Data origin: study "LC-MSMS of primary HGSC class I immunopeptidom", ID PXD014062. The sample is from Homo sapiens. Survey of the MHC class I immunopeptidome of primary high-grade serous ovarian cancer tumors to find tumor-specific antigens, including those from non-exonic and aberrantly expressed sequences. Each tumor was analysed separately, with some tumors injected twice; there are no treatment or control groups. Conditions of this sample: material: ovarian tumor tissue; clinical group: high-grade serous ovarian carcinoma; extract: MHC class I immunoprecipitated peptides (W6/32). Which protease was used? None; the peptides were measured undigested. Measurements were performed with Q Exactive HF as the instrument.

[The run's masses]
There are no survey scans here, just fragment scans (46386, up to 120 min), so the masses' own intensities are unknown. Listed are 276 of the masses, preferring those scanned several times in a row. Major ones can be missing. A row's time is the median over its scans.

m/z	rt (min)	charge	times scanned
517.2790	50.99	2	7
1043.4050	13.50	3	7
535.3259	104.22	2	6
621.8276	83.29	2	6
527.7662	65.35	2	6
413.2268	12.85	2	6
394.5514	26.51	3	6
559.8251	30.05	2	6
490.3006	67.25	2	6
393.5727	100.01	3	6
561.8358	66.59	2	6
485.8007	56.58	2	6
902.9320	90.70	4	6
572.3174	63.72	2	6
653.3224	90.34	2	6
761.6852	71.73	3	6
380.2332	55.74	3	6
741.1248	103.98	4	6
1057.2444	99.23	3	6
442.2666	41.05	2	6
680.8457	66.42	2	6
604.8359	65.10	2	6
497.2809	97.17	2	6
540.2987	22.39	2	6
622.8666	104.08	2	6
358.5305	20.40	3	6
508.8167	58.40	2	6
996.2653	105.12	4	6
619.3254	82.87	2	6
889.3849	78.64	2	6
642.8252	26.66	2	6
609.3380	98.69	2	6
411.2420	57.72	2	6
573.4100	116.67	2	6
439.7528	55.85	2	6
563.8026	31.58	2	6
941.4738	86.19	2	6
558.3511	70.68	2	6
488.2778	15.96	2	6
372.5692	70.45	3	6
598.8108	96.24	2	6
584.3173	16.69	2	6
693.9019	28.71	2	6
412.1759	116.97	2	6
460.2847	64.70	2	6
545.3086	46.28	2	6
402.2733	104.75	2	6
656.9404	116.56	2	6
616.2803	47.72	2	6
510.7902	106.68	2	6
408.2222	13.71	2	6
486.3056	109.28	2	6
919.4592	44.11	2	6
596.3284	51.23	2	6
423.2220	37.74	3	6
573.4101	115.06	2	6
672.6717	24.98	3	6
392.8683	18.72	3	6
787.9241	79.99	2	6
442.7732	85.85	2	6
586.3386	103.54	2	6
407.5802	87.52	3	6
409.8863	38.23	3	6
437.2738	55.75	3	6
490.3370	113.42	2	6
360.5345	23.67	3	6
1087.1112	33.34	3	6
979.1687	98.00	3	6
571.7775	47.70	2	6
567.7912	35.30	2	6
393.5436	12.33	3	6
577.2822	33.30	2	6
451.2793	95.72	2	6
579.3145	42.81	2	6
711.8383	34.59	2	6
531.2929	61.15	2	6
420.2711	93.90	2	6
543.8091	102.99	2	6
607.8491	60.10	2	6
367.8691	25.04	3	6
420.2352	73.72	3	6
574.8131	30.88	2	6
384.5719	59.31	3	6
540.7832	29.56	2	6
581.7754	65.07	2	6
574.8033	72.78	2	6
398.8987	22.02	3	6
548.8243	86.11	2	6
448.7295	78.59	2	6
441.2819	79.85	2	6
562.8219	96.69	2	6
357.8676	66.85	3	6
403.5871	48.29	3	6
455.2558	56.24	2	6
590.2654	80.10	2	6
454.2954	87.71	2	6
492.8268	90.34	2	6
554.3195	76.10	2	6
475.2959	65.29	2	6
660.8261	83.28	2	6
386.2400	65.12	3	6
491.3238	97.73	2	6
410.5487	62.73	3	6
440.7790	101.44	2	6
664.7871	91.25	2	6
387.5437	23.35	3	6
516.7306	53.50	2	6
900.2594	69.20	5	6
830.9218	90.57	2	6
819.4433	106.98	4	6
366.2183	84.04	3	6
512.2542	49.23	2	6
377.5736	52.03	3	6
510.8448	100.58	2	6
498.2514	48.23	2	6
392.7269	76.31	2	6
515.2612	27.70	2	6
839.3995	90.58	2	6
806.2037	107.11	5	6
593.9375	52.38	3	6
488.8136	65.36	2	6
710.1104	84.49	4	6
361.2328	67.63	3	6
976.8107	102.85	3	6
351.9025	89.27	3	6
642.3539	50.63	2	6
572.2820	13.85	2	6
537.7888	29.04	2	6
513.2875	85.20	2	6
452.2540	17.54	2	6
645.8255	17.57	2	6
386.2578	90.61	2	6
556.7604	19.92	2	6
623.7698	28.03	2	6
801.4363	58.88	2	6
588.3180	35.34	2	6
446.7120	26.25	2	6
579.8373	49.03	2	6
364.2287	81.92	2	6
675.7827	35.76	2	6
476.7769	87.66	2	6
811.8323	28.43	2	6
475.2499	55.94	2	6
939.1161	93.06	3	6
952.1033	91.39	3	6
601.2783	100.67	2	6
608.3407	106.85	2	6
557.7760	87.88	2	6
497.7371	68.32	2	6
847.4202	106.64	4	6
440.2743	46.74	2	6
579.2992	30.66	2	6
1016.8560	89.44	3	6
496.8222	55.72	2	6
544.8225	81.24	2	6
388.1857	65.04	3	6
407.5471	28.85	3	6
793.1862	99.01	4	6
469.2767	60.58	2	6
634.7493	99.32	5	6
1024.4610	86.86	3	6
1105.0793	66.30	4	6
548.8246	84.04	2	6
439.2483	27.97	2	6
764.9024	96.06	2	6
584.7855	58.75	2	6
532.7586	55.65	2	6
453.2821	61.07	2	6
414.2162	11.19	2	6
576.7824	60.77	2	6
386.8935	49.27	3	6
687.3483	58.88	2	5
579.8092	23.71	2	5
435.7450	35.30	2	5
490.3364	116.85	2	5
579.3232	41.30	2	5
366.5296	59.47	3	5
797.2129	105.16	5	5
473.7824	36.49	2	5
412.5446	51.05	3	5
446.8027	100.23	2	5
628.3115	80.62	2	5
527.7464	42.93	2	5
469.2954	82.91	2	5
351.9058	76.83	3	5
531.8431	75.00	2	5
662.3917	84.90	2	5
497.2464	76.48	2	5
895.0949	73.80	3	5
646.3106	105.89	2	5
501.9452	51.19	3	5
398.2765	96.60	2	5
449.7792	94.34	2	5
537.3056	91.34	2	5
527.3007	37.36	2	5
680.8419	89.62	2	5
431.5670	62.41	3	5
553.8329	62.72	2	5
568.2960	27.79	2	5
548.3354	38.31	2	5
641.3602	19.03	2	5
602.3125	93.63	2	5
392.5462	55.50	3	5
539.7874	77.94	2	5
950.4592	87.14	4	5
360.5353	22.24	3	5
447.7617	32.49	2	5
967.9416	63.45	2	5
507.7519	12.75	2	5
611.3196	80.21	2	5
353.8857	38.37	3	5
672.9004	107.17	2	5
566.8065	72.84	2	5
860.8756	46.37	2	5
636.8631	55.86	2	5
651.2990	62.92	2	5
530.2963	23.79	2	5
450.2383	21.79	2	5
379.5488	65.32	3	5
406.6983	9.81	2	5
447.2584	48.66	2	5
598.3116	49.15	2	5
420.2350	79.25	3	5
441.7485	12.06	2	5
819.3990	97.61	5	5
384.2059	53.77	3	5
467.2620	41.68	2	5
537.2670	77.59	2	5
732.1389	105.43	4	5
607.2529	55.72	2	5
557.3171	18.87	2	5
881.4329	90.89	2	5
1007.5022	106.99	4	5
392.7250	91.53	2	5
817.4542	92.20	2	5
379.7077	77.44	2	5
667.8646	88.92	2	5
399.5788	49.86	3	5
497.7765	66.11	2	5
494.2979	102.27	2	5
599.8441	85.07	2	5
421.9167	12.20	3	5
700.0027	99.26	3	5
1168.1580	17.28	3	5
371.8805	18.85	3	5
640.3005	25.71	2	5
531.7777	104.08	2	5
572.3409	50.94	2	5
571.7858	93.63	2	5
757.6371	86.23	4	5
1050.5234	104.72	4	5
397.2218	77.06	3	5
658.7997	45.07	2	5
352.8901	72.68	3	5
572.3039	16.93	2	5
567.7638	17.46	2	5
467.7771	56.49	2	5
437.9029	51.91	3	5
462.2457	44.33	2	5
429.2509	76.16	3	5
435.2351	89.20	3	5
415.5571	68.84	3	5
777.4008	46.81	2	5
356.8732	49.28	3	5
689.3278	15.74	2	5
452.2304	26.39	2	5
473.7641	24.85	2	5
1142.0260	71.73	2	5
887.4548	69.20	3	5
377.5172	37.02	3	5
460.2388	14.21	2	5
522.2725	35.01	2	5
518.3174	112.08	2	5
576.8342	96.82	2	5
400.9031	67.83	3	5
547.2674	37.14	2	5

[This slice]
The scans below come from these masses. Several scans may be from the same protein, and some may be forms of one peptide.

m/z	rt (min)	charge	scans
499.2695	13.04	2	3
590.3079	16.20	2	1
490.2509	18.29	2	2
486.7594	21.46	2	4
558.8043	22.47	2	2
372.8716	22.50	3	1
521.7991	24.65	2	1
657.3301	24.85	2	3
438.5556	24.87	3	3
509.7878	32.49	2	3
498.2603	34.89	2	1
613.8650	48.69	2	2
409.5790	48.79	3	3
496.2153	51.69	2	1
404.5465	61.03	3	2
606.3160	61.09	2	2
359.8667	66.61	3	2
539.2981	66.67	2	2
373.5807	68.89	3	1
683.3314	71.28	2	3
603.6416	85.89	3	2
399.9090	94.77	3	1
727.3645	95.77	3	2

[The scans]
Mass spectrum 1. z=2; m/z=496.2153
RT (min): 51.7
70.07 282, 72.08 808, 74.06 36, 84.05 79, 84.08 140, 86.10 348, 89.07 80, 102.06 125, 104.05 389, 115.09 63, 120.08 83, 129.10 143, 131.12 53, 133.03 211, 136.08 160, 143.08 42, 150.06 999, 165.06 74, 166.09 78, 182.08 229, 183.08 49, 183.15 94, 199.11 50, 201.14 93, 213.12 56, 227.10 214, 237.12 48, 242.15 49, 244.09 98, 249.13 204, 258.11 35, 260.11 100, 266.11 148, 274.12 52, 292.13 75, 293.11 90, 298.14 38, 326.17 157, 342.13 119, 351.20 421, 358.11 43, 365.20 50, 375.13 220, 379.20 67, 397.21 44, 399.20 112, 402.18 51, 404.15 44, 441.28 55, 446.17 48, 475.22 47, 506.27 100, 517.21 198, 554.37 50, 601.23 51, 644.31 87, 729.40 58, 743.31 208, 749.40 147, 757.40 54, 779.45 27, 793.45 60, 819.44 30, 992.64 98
Sequences that fit: {"AAMQDPEVM": "confident"}
Assignments:
70.07  imm(P)
72.08  imm(V)
84.05  imm(E-H2O)
102.06  imm(E)
104.05  imm(M)
115.09  a2
143.08  b2
150.06  y1
249.13  y2
274.12  b3
326.17  PEV internal
342.13  DPE internal
375.13  MQD internal
402.18  b4
446.17  AMQD internal
475.22  y4
517.21  b5
743.31  b7

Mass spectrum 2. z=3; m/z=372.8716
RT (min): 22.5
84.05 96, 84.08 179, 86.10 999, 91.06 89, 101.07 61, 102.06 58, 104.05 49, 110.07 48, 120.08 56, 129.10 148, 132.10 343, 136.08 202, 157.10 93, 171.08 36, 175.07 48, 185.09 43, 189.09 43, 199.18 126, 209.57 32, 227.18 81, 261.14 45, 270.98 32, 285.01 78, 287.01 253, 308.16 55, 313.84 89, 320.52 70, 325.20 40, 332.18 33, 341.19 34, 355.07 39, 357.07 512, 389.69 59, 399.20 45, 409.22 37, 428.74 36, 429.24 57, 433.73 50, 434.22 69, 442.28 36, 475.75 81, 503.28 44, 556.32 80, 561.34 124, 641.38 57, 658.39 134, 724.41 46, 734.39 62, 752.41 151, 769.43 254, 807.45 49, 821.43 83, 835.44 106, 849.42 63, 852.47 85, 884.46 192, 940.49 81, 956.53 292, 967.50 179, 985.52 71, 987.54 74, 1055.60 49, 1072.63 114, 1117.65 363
Sequences that fit: {"SPRKTAQDTL": "confident"}
Assignments:
84.05  imm(Q-NH3)
84.08  imm(K-NH3)
86.10  imm(L/I)
101.07  imm(Q)
132.10  y1
157.10  a2
185.09  b2
341.19  b3
433.73  b8-H2O 2+
434.22  b8-NH3 2+
641.38  b6
752.41  b7-NH3
769.43  b7
884.46  b8
967.50  b9-H2O
985.52  b9

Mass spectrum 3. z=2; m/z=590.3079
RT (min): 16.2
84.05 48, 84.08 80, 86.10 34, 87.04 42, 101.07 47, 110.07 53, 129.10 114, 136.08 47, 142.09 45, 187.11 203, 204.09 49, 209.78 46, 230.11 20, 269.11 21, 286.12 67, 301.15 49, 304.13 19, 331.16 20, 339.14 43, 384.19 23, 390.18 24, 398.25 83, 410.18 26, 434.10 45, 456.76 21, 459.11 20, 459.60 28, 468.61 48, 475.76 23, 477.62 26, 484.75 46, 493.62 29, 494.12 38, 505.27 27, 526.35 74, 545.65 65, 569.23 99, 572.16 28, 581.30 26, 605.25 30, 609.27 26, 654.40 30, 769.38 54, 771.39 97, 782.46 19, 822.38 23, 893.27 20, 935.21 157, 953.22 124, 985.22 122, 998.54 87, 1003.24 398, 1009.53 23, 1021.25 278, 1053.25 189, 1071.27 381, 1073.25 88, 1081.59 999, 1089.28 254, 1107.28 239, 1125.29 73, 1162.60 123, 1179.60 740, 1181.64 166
Sequences that fit: {"RIQKQQESY": "leaning"}
Assignments:
84.05  imm(E-H2O)
84.08  imm(K-NH3)
86.10  imm(L/I)
101.07  imm(Q)
136.08  imm(Y)
269.11  y2
398.25  b3
526.35  b4
581.30  prec-H2O 2+
654.40  b5
782.46  b6
998.54  b8

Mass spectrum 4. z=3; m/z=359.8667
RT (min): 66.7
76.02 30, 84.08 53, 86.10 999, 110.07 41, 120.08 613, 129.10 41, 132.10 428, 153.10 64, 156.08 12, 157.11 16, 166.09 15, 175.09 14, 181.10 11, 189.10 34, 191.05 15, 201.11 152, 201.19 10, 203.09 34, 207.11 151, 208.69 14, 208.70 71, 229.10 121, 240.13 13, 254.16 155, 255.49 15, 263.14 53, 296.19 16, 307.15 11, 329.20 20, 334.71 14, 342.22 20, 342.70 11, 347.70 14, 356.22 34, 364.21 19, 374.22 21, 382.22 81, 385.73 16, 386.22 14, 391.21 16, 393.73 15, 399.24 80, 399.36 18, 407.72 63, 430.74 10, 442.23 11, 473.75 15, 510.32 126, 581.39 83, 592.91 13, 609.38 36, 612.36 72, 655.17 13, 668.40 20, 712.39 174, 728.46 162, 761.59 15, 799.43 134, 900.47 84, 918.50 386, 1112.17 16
Sequences that fit: {"RPQKVCSFL": "confident"}
Assignments:
84.08  imm(K-NH3)
86.10  imm(L/I)
120.08  imm(F)
132.10  y1
175.09  VC-CO internal
191.05  CS internal
203.09  VC internal
254.16  b2
296.19  b5-H2O 2+
347.70  b6-H2O 2+
364.21  b3-H2O
382.22  b3
391.21  b7-H2O 2+
473.75  b8 2+
510.32  b4
581.39  a5
609.38  b5
712.39  b6
799.43  b7

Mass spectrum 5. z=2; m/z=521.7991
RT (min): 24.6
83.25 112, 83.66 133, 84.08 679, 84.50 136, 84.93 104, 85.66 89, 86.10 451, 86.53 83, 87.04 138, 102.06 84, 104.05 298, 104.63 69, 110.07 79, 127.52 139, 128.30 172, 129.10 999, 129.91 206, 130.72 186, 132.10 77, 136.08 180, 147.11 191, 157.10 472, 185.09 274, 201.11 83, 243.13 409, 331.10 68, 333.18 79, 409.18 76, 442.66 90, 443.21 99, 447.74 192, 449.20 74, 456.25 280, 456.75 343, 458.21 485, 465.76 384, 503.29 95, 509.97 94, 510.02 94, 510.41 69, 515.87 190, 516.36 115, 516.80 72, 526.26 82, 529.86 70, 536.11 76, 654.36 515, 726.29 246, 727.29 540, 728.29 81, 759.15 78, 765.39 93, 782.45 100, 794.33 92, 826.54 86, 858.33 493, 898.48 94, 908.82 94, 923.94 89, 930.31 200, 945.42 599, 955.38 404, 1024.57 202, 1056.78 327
Sequences that fit: {"KPNSQVKEL": "doubtful"}
Assignments:
84.08  imm(K-NH3)
86.10  imm(L/I)
102.06  imm(E)
132.10  y1
243.13  y2-H2O
447.74  b8-NH3 2+
456.25  b8 2+
654.36  b6
782.45  b7

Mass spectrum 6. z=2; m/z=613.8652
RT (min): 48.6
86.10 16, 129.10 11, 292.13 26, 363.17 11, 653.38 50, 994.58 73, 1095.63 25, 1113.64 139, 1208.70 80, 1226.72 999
Sequences that fit: {"RPRKDLVETL": "fairly confident"}
Assignments:
86.10  imm(L/I)
653.38  b5
994.58  b8
1095.63  b9
1226.72  prec

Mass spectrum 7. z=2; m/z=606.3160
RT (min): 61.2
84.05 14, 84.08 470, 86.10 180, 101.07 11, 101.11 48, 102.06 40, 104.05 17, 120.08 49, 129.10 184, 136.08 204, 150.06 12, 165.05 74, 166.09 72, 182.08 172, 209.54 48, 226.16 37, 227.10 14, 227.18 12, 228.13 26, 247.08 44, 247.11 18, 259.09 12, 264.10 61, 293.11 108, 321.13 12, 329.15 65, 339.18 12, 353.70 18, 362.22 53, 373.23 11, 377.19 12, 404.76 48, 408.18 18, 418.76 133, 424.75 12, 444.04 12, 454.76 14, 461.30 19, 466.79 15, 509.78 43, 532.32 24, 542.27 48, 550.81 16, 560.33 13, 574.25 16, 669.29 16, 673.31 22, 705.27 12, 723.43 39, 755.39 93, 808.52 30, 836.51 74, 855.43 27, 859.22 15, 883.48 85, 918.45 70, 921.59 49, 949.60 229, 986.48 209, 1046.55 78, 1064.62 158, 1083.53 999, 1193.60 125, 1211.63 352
Sequences that fit: {"KPMVRDGVYF": "confident"}
Assignments:
84.08  imm(K-NH3)
101.11  a1
104.05  imm(M)
120.08  imm(F)
136.08  imm(Y)
166.09  y1
226.16  b2
329.15  y2
339.18  b3-H2O
542.27  y9 2+
855.43  y7
883.48  b8
986.48  y8
1046.55  b9
1083.53  y9
1211.63  prec
Probably mixed in: KPRNVQILNM (2+, m/z 606.85): y1 150.06, y2 264.10, y3 377.19, b6 723.43, b7 836.51, b8 949.60

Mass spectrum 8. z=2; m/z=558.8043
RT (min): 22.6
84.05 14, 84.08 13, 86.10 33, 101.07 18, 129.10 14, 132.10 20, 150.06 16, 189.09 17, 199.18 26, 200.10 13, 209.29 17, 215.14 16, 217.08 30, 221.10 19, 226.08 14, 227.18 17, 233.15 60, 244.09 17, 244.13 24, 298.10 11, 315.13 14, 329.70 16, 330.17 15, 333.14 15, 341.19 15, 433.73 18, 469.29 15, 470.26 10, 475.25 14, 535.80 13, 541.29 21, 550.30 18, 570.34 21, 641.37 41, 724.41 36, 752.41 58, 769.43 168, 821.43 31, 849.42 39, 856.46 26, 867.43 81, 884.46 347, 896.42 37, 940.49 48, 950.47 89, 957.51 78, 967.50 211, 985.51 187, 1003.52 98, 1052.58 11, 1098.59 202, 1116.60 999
Same neutral mass as scan 2, in a different charge state and at about the same time. Recurring here: scan 2's b3, b6, b7, b8, b9 and y1.
Sequences that fit: {"SPRKTAQDTL": "confident"}
Assignments:
84.05  imm(Q-NH3)
84.08  imm(K-NH3)
86.10  imm(L/I)
101.07  imm(Q)
132.10  y1
215.14  y2-H2O
233.15  y2
315.13  AQD internal
330.17  y3-H2O
341.19  b3
433.73  b8-H2O 2+
469.29  b4
570.34  b5
641.37  b6
752.41  b7-NH3
769.43  b7
856.46  a8
867.43  b8-NH3
884.46  b8
957.51  a9
967.50  b9-H2O
985.51  b9
1116.60  prec

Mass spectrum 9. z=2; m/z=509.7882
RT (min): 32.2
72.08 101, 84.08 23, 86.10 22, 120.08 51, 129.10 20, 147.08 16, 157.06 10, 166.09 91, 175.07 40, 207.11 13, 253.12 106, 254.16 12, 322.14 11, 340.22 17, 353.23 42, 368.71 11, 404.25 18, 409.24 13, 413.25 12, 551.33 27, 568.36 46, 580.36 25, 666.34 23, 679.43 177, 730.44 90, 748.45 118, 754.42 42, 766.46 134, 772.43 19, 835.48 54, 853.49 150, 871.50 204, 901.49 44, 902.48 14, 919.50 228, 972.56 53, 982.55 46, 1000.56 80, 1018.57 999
Sequences that fit: {"VPRPTKSSF": "confident"}
Assignments:
72.08  imm(V)
84.08  imm(K-NH3)
120.08  imm(F)
147.08  SS-CO internal
157.06  SS-H2O internal
166.09  y1
175.07  SS internal
253.12  y2
254.16  PR internal
322.14  y3-H2O
340.22  b6 2+
353.23  b3
551.33  b5
580.36  PRPTK internal
666.34  y6
679.43  b6
748.45  b7-H2O
766.46  b7
835.48  b8-H2O
853.49  b8
901.49  y8-H2O
902.48  y8-NH3
919.50  y8
1018.57  prec

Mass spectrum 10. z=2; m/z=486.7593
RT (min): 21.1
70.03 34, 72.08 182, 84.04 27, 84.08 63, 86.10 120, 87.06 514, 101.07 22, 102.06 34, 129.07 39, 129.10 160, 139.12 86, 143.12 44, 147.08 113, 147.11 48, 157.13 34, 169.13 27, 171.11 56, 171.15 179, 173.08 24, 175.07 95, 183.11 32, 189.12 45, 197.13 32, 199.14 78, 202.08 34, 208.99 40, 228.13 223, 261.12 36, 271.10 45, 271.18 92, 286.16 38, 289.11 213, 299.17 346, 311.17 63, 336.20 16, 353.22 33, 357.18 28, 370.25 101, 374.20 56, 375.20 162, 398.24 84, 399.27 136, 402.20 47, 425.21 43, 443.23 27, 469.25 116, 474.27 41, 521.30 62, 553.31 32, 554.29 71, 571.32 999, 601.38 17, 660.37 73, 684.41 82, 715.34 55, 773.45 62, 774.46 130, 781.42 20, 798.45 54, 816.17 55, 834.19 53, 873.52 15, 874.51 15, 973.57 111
Sequences that fit: {"SSNLPVNNK": "confident"}
Assignments:
72.08  imm(V)
84.08  imm(K-NH3)
86.10  imm(L/I)
87.06  imm(N)
129.10  y1-H2O
147.08  a2
147.11  y1
175.07  b2
261.12  a3
271.10  b3-H2O
286.16  y5 2+
289.11  b3
311.17  PVN internal
374.20  a4
375.20  y3
402.20  b4
425.21  PVNN internal
474.27  y4
554.29  y5-NH3
571.32  y5
684.41  y6
781.42  y7-NH3
798.45  y7

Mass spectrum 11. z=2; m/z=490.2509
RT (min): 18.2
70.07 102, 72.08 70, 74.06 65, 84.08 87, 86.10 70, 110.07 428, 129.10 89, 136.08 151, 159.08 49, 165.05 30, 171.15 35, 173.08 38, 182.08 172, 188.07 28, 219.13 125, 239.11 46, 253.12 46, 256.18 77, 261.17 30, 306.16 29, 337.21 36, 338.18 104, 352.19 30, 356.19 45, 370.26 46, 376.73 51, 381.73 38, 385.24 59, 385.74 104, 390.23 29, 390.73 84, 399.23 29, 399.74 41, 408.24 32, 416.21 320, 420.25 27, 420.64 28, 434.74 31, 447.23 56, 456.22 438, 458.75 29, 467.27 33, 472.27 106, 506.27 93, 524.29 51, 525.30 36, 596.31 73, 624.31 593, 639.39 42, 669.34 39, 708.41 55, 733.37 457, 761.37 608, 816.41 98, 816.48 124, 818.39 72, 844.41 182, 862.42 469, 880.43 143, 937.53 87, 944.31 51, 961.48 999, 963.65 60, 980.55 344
Sequences that fit: {"SPRDPAHTV": "confident"}
Assignments:
70.07  imm(P)
72.08  imm(V)
74.06  imm(T)
110.07  imm(H)
219.13  y2
239.11  HT internal
306.16  PAH internal
338.18  y3-H2O
356.19  y3
456.22  b4
506.27  y5-H2O
524.29  y5
596.31  a6
624.31  b6
733.37  a7
761.37  b7
844.41  b8-H2O
862.42  b8

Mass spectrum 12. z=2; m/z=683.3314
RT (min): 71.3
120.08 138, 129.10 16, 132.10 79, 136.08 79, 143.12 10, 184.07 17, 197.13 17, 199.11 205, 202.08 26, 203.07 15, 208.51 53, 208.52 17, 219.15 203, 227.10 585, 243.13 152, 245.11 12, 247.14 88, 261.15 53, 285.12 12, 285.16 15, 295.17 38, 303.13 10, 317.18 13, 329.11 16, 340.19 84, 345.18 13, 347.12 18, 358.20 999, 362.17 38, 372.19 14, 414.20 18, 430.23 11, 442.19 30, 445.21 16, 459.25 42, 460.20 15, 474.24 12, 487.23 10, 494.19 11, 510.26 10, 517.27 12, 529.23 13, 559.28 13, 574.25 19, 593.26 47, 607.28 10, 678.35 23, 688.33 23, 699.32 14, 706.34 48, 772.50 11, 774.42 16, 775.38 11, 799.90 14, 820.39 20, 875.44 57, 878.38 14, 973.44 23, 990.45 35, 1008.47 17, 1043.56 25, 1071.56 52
Sequences that fit: {"FVDSSGINSTPEL": "confident"}
Assignments:
120.08  imm(F)
132.10  y1
184.07  NS-H2O internal
199.11  TP internal
202.08  NS internal
203.07  DS internal
219.15  a2
227.10  PE internal
243.13  y2-H2O
247.14  b2
261.15  y2
285.12  NST-H2O internal
285.16  GIN internal
303.13  NST internal
340.19  y3-H2O
345.18  SSGI internal
347.12  DSSG internal
358.20  y3
362.17  b3
372.19  SGIN internal
459.25  y4
593.26  b6
678.35  a7
688.33  b7-H2O
706.34  b7
820.39  b8
990.45  b10-H2O
1008.47  b10

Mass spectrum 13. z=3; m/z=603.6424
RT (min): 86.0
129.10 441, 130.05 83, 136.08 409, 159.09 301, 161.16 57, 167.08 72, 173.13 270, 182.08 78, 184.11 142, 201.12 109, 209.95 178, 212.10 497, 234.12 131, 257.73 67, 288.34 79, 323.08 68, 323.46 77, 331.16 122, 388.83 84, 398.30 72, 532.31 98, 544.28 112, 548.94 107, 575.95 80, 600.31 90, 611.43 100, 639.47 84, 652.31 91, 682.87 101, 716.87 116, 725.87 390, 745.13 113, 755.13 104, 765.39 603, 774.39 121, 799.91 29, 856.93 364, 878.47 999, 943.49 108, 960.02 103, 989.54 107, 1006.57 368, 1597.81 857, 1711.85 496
Sequences that fit: {"PNFSGNWKIIRSENF": "confident"}
Assignments:
159.09  imm(W)
184.11  a2
212.10  b2
652.31  y5
716.87  y12-H2O 2+
725.87  y12 2+
765.39  y6
878.47  y7
989.54  y8-NH3
1006.57  y8
1597.81  y13
1711.85  y14

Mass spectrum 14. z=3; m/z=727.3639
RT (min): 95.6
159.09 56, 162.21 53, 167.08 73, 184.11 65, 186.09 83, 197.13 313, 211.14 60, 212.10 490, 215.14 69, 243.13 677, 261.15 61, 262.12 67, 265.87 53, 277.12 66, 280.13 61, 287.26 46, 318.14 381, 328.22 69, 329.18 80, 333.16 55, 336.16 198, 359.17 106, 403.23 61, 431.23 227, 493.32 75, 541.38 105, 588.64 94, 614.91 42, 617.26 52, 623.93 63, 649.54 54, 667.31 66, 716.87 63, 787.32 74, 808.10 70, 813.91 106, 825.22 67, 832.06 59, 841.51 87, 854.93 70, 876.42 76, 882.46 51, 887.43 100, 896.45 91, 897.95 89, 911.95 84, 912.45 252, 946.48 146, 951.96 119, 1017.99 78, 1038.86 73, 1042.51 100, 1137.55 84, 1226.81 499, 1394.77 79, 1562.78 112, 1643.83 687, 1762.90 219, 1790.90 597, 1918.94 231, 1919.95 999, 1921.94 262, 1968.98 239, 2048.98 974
Sequences that fit: {"PNFSGNWKIIRSENFEEL": "fairly confident"}
Assignments:
159.09  imm(W)
184.11  a2
212.10  b2
243.13  y2-H2O
261.15  y2
262.12  NF internal
277.12  FE internal
359.17  b3
617.26  b6
813.91  b14-NH3 2+
887.43  b15-NH3 2+
951.96  b16-NH3 2+
1643.83  b14
1762.90  a15
1790.90  b15
1919.95  b16
1968.98  y16
2048.98  b17

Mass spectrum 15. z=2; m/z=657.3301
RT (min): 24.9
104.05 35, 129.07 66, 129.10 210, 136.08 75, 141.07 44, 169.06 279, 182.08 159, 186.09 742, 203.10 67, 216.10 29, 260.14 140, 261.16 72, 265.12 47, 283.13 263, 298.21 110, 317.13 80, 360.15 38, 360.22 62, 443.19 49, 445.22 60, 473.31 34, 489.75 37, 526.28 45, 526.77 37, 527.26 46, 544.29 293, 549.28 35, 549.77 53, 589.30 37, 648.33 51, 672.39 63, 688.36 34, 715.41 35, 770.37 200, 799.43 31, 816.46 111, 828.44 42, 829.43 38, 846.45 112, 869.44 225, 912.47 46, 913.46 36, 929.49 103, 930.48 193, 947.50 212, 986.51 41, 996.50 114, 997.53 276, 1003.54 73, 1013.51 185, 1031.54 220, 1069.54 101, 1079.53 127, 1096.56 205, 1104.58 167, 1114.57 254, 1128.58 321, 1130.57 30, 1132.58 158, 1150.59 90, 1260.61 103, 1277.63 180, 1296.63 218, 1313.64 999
Sequences that fit: {"GQMKVKGSNTTY": "confident"}
Assignments:
104.05  imm(M)
136.08  imm(Y)
169.06  b2-NH3
182.08  y1
186.09  b2
203.10  TT internal
216.10  NT internal
260.14  MK internal
265.12  y2-H2O
283.13  y2
317.13  b3
360.15  GSNT internal
445.22  b4
526.28  b5-H2O
544.29  b5
648.33  prec-H2O 2+
672.39  b6
770.37  y7
869.44  y8
912.47  b9-H2O
913.46  b9-NH3
930.48  b9
997.53  y9
1003.54  a10
1031.54  b10
1104.58  a11
1114.57  b11-H2O
1128.58  y10
1132.58  b11

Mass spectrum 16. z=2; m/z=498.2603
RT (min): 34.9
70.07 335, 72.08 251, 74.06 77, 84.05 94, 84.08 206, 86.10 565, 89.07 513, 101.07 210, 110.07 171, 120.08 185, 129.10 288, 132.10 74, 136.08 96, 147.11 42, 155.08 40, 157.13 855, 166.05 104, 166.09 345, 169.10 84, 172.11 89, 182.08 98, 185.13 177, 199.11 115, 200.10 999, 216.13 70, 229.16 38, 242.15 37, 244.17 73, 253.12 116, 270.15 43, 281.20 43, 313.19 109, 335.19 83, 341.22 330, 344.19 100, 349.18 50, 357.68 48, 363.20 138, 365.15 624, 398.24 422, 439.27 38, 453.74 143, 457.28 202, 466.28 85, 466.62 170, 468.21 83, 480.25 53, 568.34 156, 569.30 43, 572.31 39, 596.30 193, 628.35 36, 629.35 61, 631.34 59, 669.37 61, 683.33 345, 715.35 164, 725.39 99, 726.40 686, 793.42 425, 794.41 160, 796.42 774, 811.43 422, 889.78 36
Sequences that fit: {"AQLSKQSSF": "confident"}
Assignments:
84.05  imm(Q-NH3)
84.08  imm(K-NH3)
86.10  imm(L/I)
101.07  imm(Q)
120.08  imm(F)
166.09  y1
172.11  a2
200.10  b2
253.12  y2
313.19  b3
344.19  SKQ internal
363.20  b7-H2O 2+
453.74  y8-H2O 2+
457.28  QLSK internal
468.21  y4
596.30  y5
725.39  b7-H2O
796.42  y7

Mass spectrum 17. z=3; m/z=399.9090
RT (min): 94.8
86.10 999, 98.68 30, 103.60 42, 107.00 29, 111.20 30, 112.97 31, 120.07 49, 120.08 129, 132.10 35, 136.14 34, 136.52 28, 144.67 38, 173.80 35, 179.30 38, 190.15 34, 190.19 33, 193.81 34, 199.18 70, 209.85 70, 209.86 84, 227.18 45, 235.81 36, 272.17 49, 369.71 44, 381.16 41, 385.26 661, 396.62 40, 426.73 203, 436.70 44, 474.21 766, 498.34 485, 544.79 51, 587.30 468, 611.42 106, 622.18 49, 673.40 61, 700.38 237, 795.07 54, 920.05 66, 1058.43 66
Sequences that fit: {"RVCDIILPRL": "confident"}
Assignments:
86.10  imm(L/I)
132.10  y1
199.18  II-CO internal
227.18  II internal
385.26  y3
474.21  b4
498.34  y4
587.30  b5
611.42  y5
700.38  b6

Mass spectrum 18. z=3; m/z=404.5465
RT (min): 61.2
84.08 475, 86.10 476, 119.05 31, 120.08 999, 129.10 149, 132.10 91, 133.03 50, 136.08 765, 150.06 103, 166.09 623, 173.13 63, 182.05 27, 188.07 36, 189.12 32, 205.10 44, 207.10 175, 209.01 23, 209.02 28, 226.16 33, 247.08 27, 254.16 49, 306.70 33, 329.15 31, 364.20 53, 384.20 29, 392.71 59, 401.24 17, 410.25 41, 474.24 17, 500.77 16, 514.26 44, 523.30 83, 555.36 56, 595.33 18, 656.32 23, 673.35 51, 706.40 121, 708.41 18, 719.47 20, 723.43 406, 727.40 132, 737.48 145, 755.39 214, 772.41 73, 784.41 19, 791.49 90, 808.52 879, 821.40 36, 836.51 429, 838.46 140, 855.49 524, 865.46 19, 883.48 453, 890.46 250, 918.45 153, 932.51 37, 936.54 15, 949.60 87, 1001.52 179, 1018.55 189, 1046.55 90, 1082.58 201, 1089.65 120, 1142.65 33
The same neutral mass as scan 7, at another charge and at about the same time. Shared peaks include scan 7's b2, b8, b9, y1 and y2.
Sequences that fit: {"KPMVRDGVYF": "confident"}
Assignments:
84.08  imm(K-NH3)
120.08  imm(F)
136.08  imm(Y)
166.09  y1
226.16  b2
329.15  y2
364.20  b6 2+
384.20  b7-NH3 2+
392.71  b7 2+
656.32  PMVRDG internal
727.40  b6
784.41  b7
855.49  a8
883.48  b8
1018.55  a9
1046.55  b9

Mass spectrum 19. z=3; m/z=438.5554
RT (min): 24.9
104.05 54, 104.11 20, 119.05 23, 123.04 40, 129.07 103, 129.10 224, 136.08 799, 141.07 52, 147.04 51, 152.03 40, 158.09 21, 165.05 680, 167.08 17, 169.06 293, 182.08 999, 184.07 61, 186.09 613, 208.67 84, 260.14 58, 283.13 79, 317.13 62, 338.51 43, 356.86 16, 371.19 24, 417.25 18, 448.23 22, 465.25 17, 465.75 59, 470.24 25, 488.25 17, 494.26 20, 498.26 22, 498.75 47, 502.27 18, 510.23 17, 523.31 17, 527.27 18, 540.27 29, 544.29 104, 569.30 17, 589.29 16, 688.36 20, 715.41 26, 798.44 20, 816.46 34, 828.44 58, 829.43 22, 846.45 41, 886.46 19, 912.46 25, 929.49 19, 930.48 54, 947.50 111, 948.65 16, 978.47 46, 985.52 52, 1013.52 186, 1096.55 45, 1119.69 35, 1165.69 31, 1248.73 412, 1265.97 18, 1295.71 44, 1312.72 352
Same neutral mass as scan 15, in a different charge state and at about the same time. Recurring here: that scan's b2, b3, b5, b9, y1 and y2.
Sequences that fit: {"GQMKVKGSNTTY": "confident"}
Assignments:
104.05  imm(M)
136.08  imm(Y)
158.09  a2
169.06  b2-NH3
182.08  y1
186.09  b2
260.14  MK internal
283.13  y2
317.13  b3
465.75  b9 2+
527.27  b5-NH3
544.29  b5
930.48  b9
1013.52  b10-H2O

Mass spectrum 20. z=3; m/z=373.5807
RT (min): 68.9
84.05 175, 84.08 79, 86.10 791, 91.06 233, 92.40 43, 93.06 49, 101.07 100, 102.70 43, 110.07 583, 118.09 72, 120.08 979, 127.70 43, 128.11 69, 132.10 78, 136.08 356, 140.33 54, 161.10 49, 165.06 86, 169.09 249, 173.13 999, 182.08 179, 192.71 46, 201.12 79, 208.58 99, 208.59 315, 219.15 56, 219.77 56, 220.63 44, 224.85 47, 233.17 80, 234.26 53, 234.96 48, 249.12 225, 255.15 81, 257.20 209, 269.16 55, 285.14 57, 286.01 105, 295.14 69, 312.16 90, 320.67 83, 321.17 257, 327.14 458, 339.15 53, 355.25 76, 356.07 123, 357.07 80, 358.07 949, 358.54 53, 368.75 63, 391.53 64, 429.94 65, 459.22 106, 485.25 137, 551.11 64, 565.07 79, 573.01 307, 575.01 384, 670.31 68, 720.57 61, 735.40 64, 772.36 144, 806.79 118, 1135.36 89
Sequences that fit: unknown

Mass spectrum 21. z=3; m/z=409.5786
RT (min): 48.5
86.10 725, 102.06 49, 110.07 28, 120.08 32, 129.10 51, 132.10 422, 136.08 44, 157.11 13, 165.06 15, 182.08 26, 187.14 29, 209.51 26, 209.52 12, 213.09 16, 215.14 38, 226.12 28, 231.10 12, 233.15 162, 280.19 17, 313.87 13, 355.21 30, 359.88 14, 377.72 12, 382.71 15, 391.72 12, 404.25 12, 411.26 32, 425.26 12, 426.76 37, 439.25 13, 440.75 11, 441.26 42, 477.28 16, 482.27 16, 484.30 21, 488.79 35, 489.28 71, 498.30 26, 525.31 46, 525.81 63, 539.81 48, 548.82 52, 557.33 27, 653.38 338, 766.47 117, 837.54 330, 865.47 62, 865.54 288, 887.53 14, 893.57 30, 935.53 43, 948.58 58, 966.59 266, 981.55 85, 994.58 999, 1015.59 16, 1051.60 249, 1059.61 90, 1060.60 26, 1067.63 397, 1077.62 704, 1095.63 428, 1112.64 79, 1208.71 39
Same neutral mass as scan 6, in a different charge state and at about the same time. Shared peaks include scan 6's b5, b8 and b9.
Sequences that fit: {"RPRKDLVETL": "confident"}
Assignments:
86.10  imm(L/I)
102.06  imm(E)
132.10  y1
213.09  ET-H2O internal
215.14  y2-H2O
231.10  ET internal
233.15  y2
488.79  b8-H2O 2+
489.28  b8-NH3 2+
653.38  b5
766.47  b6
837.54  a7
865.54  b7
966.59  a8
994.58  b8
1067.63  a9
1077.62  b9-H2O
1095.63  b9

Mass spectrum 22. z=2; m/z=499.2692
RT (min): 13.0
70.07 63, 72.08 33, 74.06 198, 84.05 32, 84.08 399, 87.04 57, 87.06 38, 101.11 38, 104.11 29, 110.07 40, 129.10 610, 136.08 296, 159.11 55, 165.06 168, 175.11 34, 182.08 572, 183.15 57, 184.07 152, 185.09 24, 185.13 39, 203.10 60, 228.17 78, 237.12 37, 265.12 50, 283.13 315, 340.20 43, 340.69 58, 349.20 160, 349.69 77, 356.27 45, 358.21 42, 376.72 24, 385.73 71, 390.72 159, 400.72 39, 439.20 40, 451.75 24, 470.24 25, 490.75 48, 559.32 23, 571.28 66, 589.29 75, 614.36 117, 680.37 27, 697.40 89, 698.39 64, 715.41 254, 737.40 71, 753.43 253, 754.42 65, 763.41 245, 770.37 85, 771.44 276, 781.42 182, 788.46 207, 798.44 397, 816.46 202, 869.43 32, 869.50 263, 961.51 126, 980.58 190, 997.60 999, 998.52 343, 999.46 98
Compared with scan 19, this peptide measures about 316.12 Da lighter. Recurring here: scan 19's y1 and y2. Moved by the same mass: that scan's b5 to 228.17 (b2 here), b9 to 614.36 (b6 here).
Sequences that fit: {"KVKGSNTTY": "confident"}
Assignments:
72.08  imm(V)
74.06  imm(T)
84.08  imm(K-NH3)
87.06  imm(N)
101.11  a1
136.08  imm(Y)
182.08  y1
228.17  b2
265.12  y2-H2O
283.13  y2
349.20  b7-H2O 2+
349.69  b7-NH3 2+
356.27  b3
358.21  b7 2+
490.75  prec-NH3 2+
614.36  b6
697.40  b7-H2O
715.41  b7
770.37  y7
788.46  a8
798.44  b8-H2O
816.46  b8
869.43  y8

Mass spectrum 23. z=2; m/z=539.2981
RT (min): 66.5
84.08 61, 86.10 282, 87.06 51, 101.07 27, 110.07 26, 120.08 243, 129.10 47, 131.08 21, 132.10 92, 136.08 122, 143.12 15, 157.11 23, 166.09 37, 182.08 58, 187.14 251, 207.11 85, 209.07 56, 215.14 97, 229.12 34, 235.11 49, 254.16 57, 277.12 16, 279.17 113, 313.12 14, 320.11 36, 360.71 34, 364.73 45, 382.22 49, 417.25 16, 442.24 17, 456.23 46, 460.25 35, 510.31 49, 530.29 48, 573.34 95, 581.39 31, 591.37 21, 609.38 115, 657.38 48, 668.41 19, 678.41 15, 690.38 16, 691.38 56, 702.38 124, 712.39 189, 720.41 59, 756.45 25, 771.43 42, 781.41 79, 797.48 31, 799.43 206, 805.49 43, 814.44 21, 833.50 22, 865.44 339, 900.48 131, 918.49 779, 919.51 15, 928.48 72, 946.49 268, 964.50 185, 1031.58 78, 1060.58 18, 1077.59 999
Same neutral mass as scan 4, in a different charge state and at about the same time. Shared peaks include scan 4's b2, b3, b4, b5, b6, b7 and y1.
Sequences that fit: {"RPQKVCSFL": "confident"}
Assignments:
84.08  imm(K-NH3)
86.10  imm(L/I)
101.07  imm(Q)
120.08  imm(F)
132.10  y1
254.16  b2
279.17  y2
382.22  b3
510.31  b4
530.29  prec-H2O 2+
581.39  a5
591.37  b5-H2O
609.38  b5
712.39  b6
771.43  a7
781.41  b7-H2O
799.43  b7
928.48  b8-H2O
946.49  b8
1077.59  prec

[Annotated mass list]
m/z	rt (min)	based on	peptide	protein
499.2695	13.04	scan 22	KVKGSNTTY	AAMDC
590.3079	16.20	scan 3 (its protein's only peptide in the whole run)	RIQKQQESY (uncertain)	SPATA24, if the peptide is right (rests on one peptide)
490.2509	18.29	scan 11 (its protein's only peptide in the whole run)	SPRDPAHTV	PUM3 (rests on one peptide)
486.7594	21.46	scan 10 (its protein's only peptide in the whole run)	SSNLPVNNK	C2orf49 (rests on one peptide)
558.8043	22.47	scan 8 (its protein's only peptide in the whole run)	SPRKTAQDTL	RASGRP1 (rests on one peptide)
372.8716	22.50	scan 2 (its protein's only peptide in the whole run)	SPRKTAQDTL	RASGRP1 (rests on one peptide)
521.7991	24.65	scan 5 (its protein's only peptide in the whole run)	KPNSQVKEL (only a guess)	ZNF544, if the peptide is right (rests on one peptide)
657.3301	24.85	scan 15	GQMKVKGSNTTY	AAMDC
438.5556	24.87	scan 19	GQMKVKGSNTTY	AAMDC
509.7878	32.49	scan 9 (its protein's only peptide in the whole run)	VPRPTKSSF	MYSM1 (rests on one peptide)
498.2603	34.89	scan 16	AQLSKQSSF	USP34
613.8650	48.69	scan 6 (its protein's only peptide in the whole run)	RPRKDLVETL	SPRTN (rests on one peptide)
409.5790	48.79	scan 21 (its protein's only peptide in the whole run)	RPRKDLVETL	SPRTN (rests on one peptide)
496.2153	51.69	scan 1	AAMQDPEVM	ST13P5 (or a close relative)
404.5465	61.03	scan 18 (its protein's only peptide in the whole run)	KPMVRDGVYF	ADSS2 (rests on one peptide)
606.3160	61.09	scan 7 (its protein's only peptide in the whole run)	KPMVRDGVYF	ADSS2 (rests on one peptide)
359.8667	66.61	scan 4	RPQKVCSFL	GNG5 (or a close relative)
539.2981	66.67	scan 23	RPQKVCSFL	GNG5 (or a close relative)
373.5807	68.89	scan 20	unknown	-
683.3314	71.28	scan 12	FVDSSGINSTPEL	CALHM6
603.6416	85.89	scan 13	PNFSGNWKIIRSENF	CRABP2
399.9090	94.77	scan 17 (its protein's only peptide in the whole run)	RVCDIILPRL	PRPF38A (rests on one peptide)
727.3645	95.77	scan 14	PNFSGNWKIIRSENFEEL	CRABP2

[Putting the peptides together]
- Scans 13 and 14: 2 peptides of Cellular retinoic acid-binding protein 2 (CRABP2, P29373). These scans cover residues 2-19 of its 138 residues.
- Scans 15, 19 and 22: 2 peptides of Mth938 domain-containing protein (AAMDC, Q9H7C9). These scans cover residues 12-23 of its 122 residues.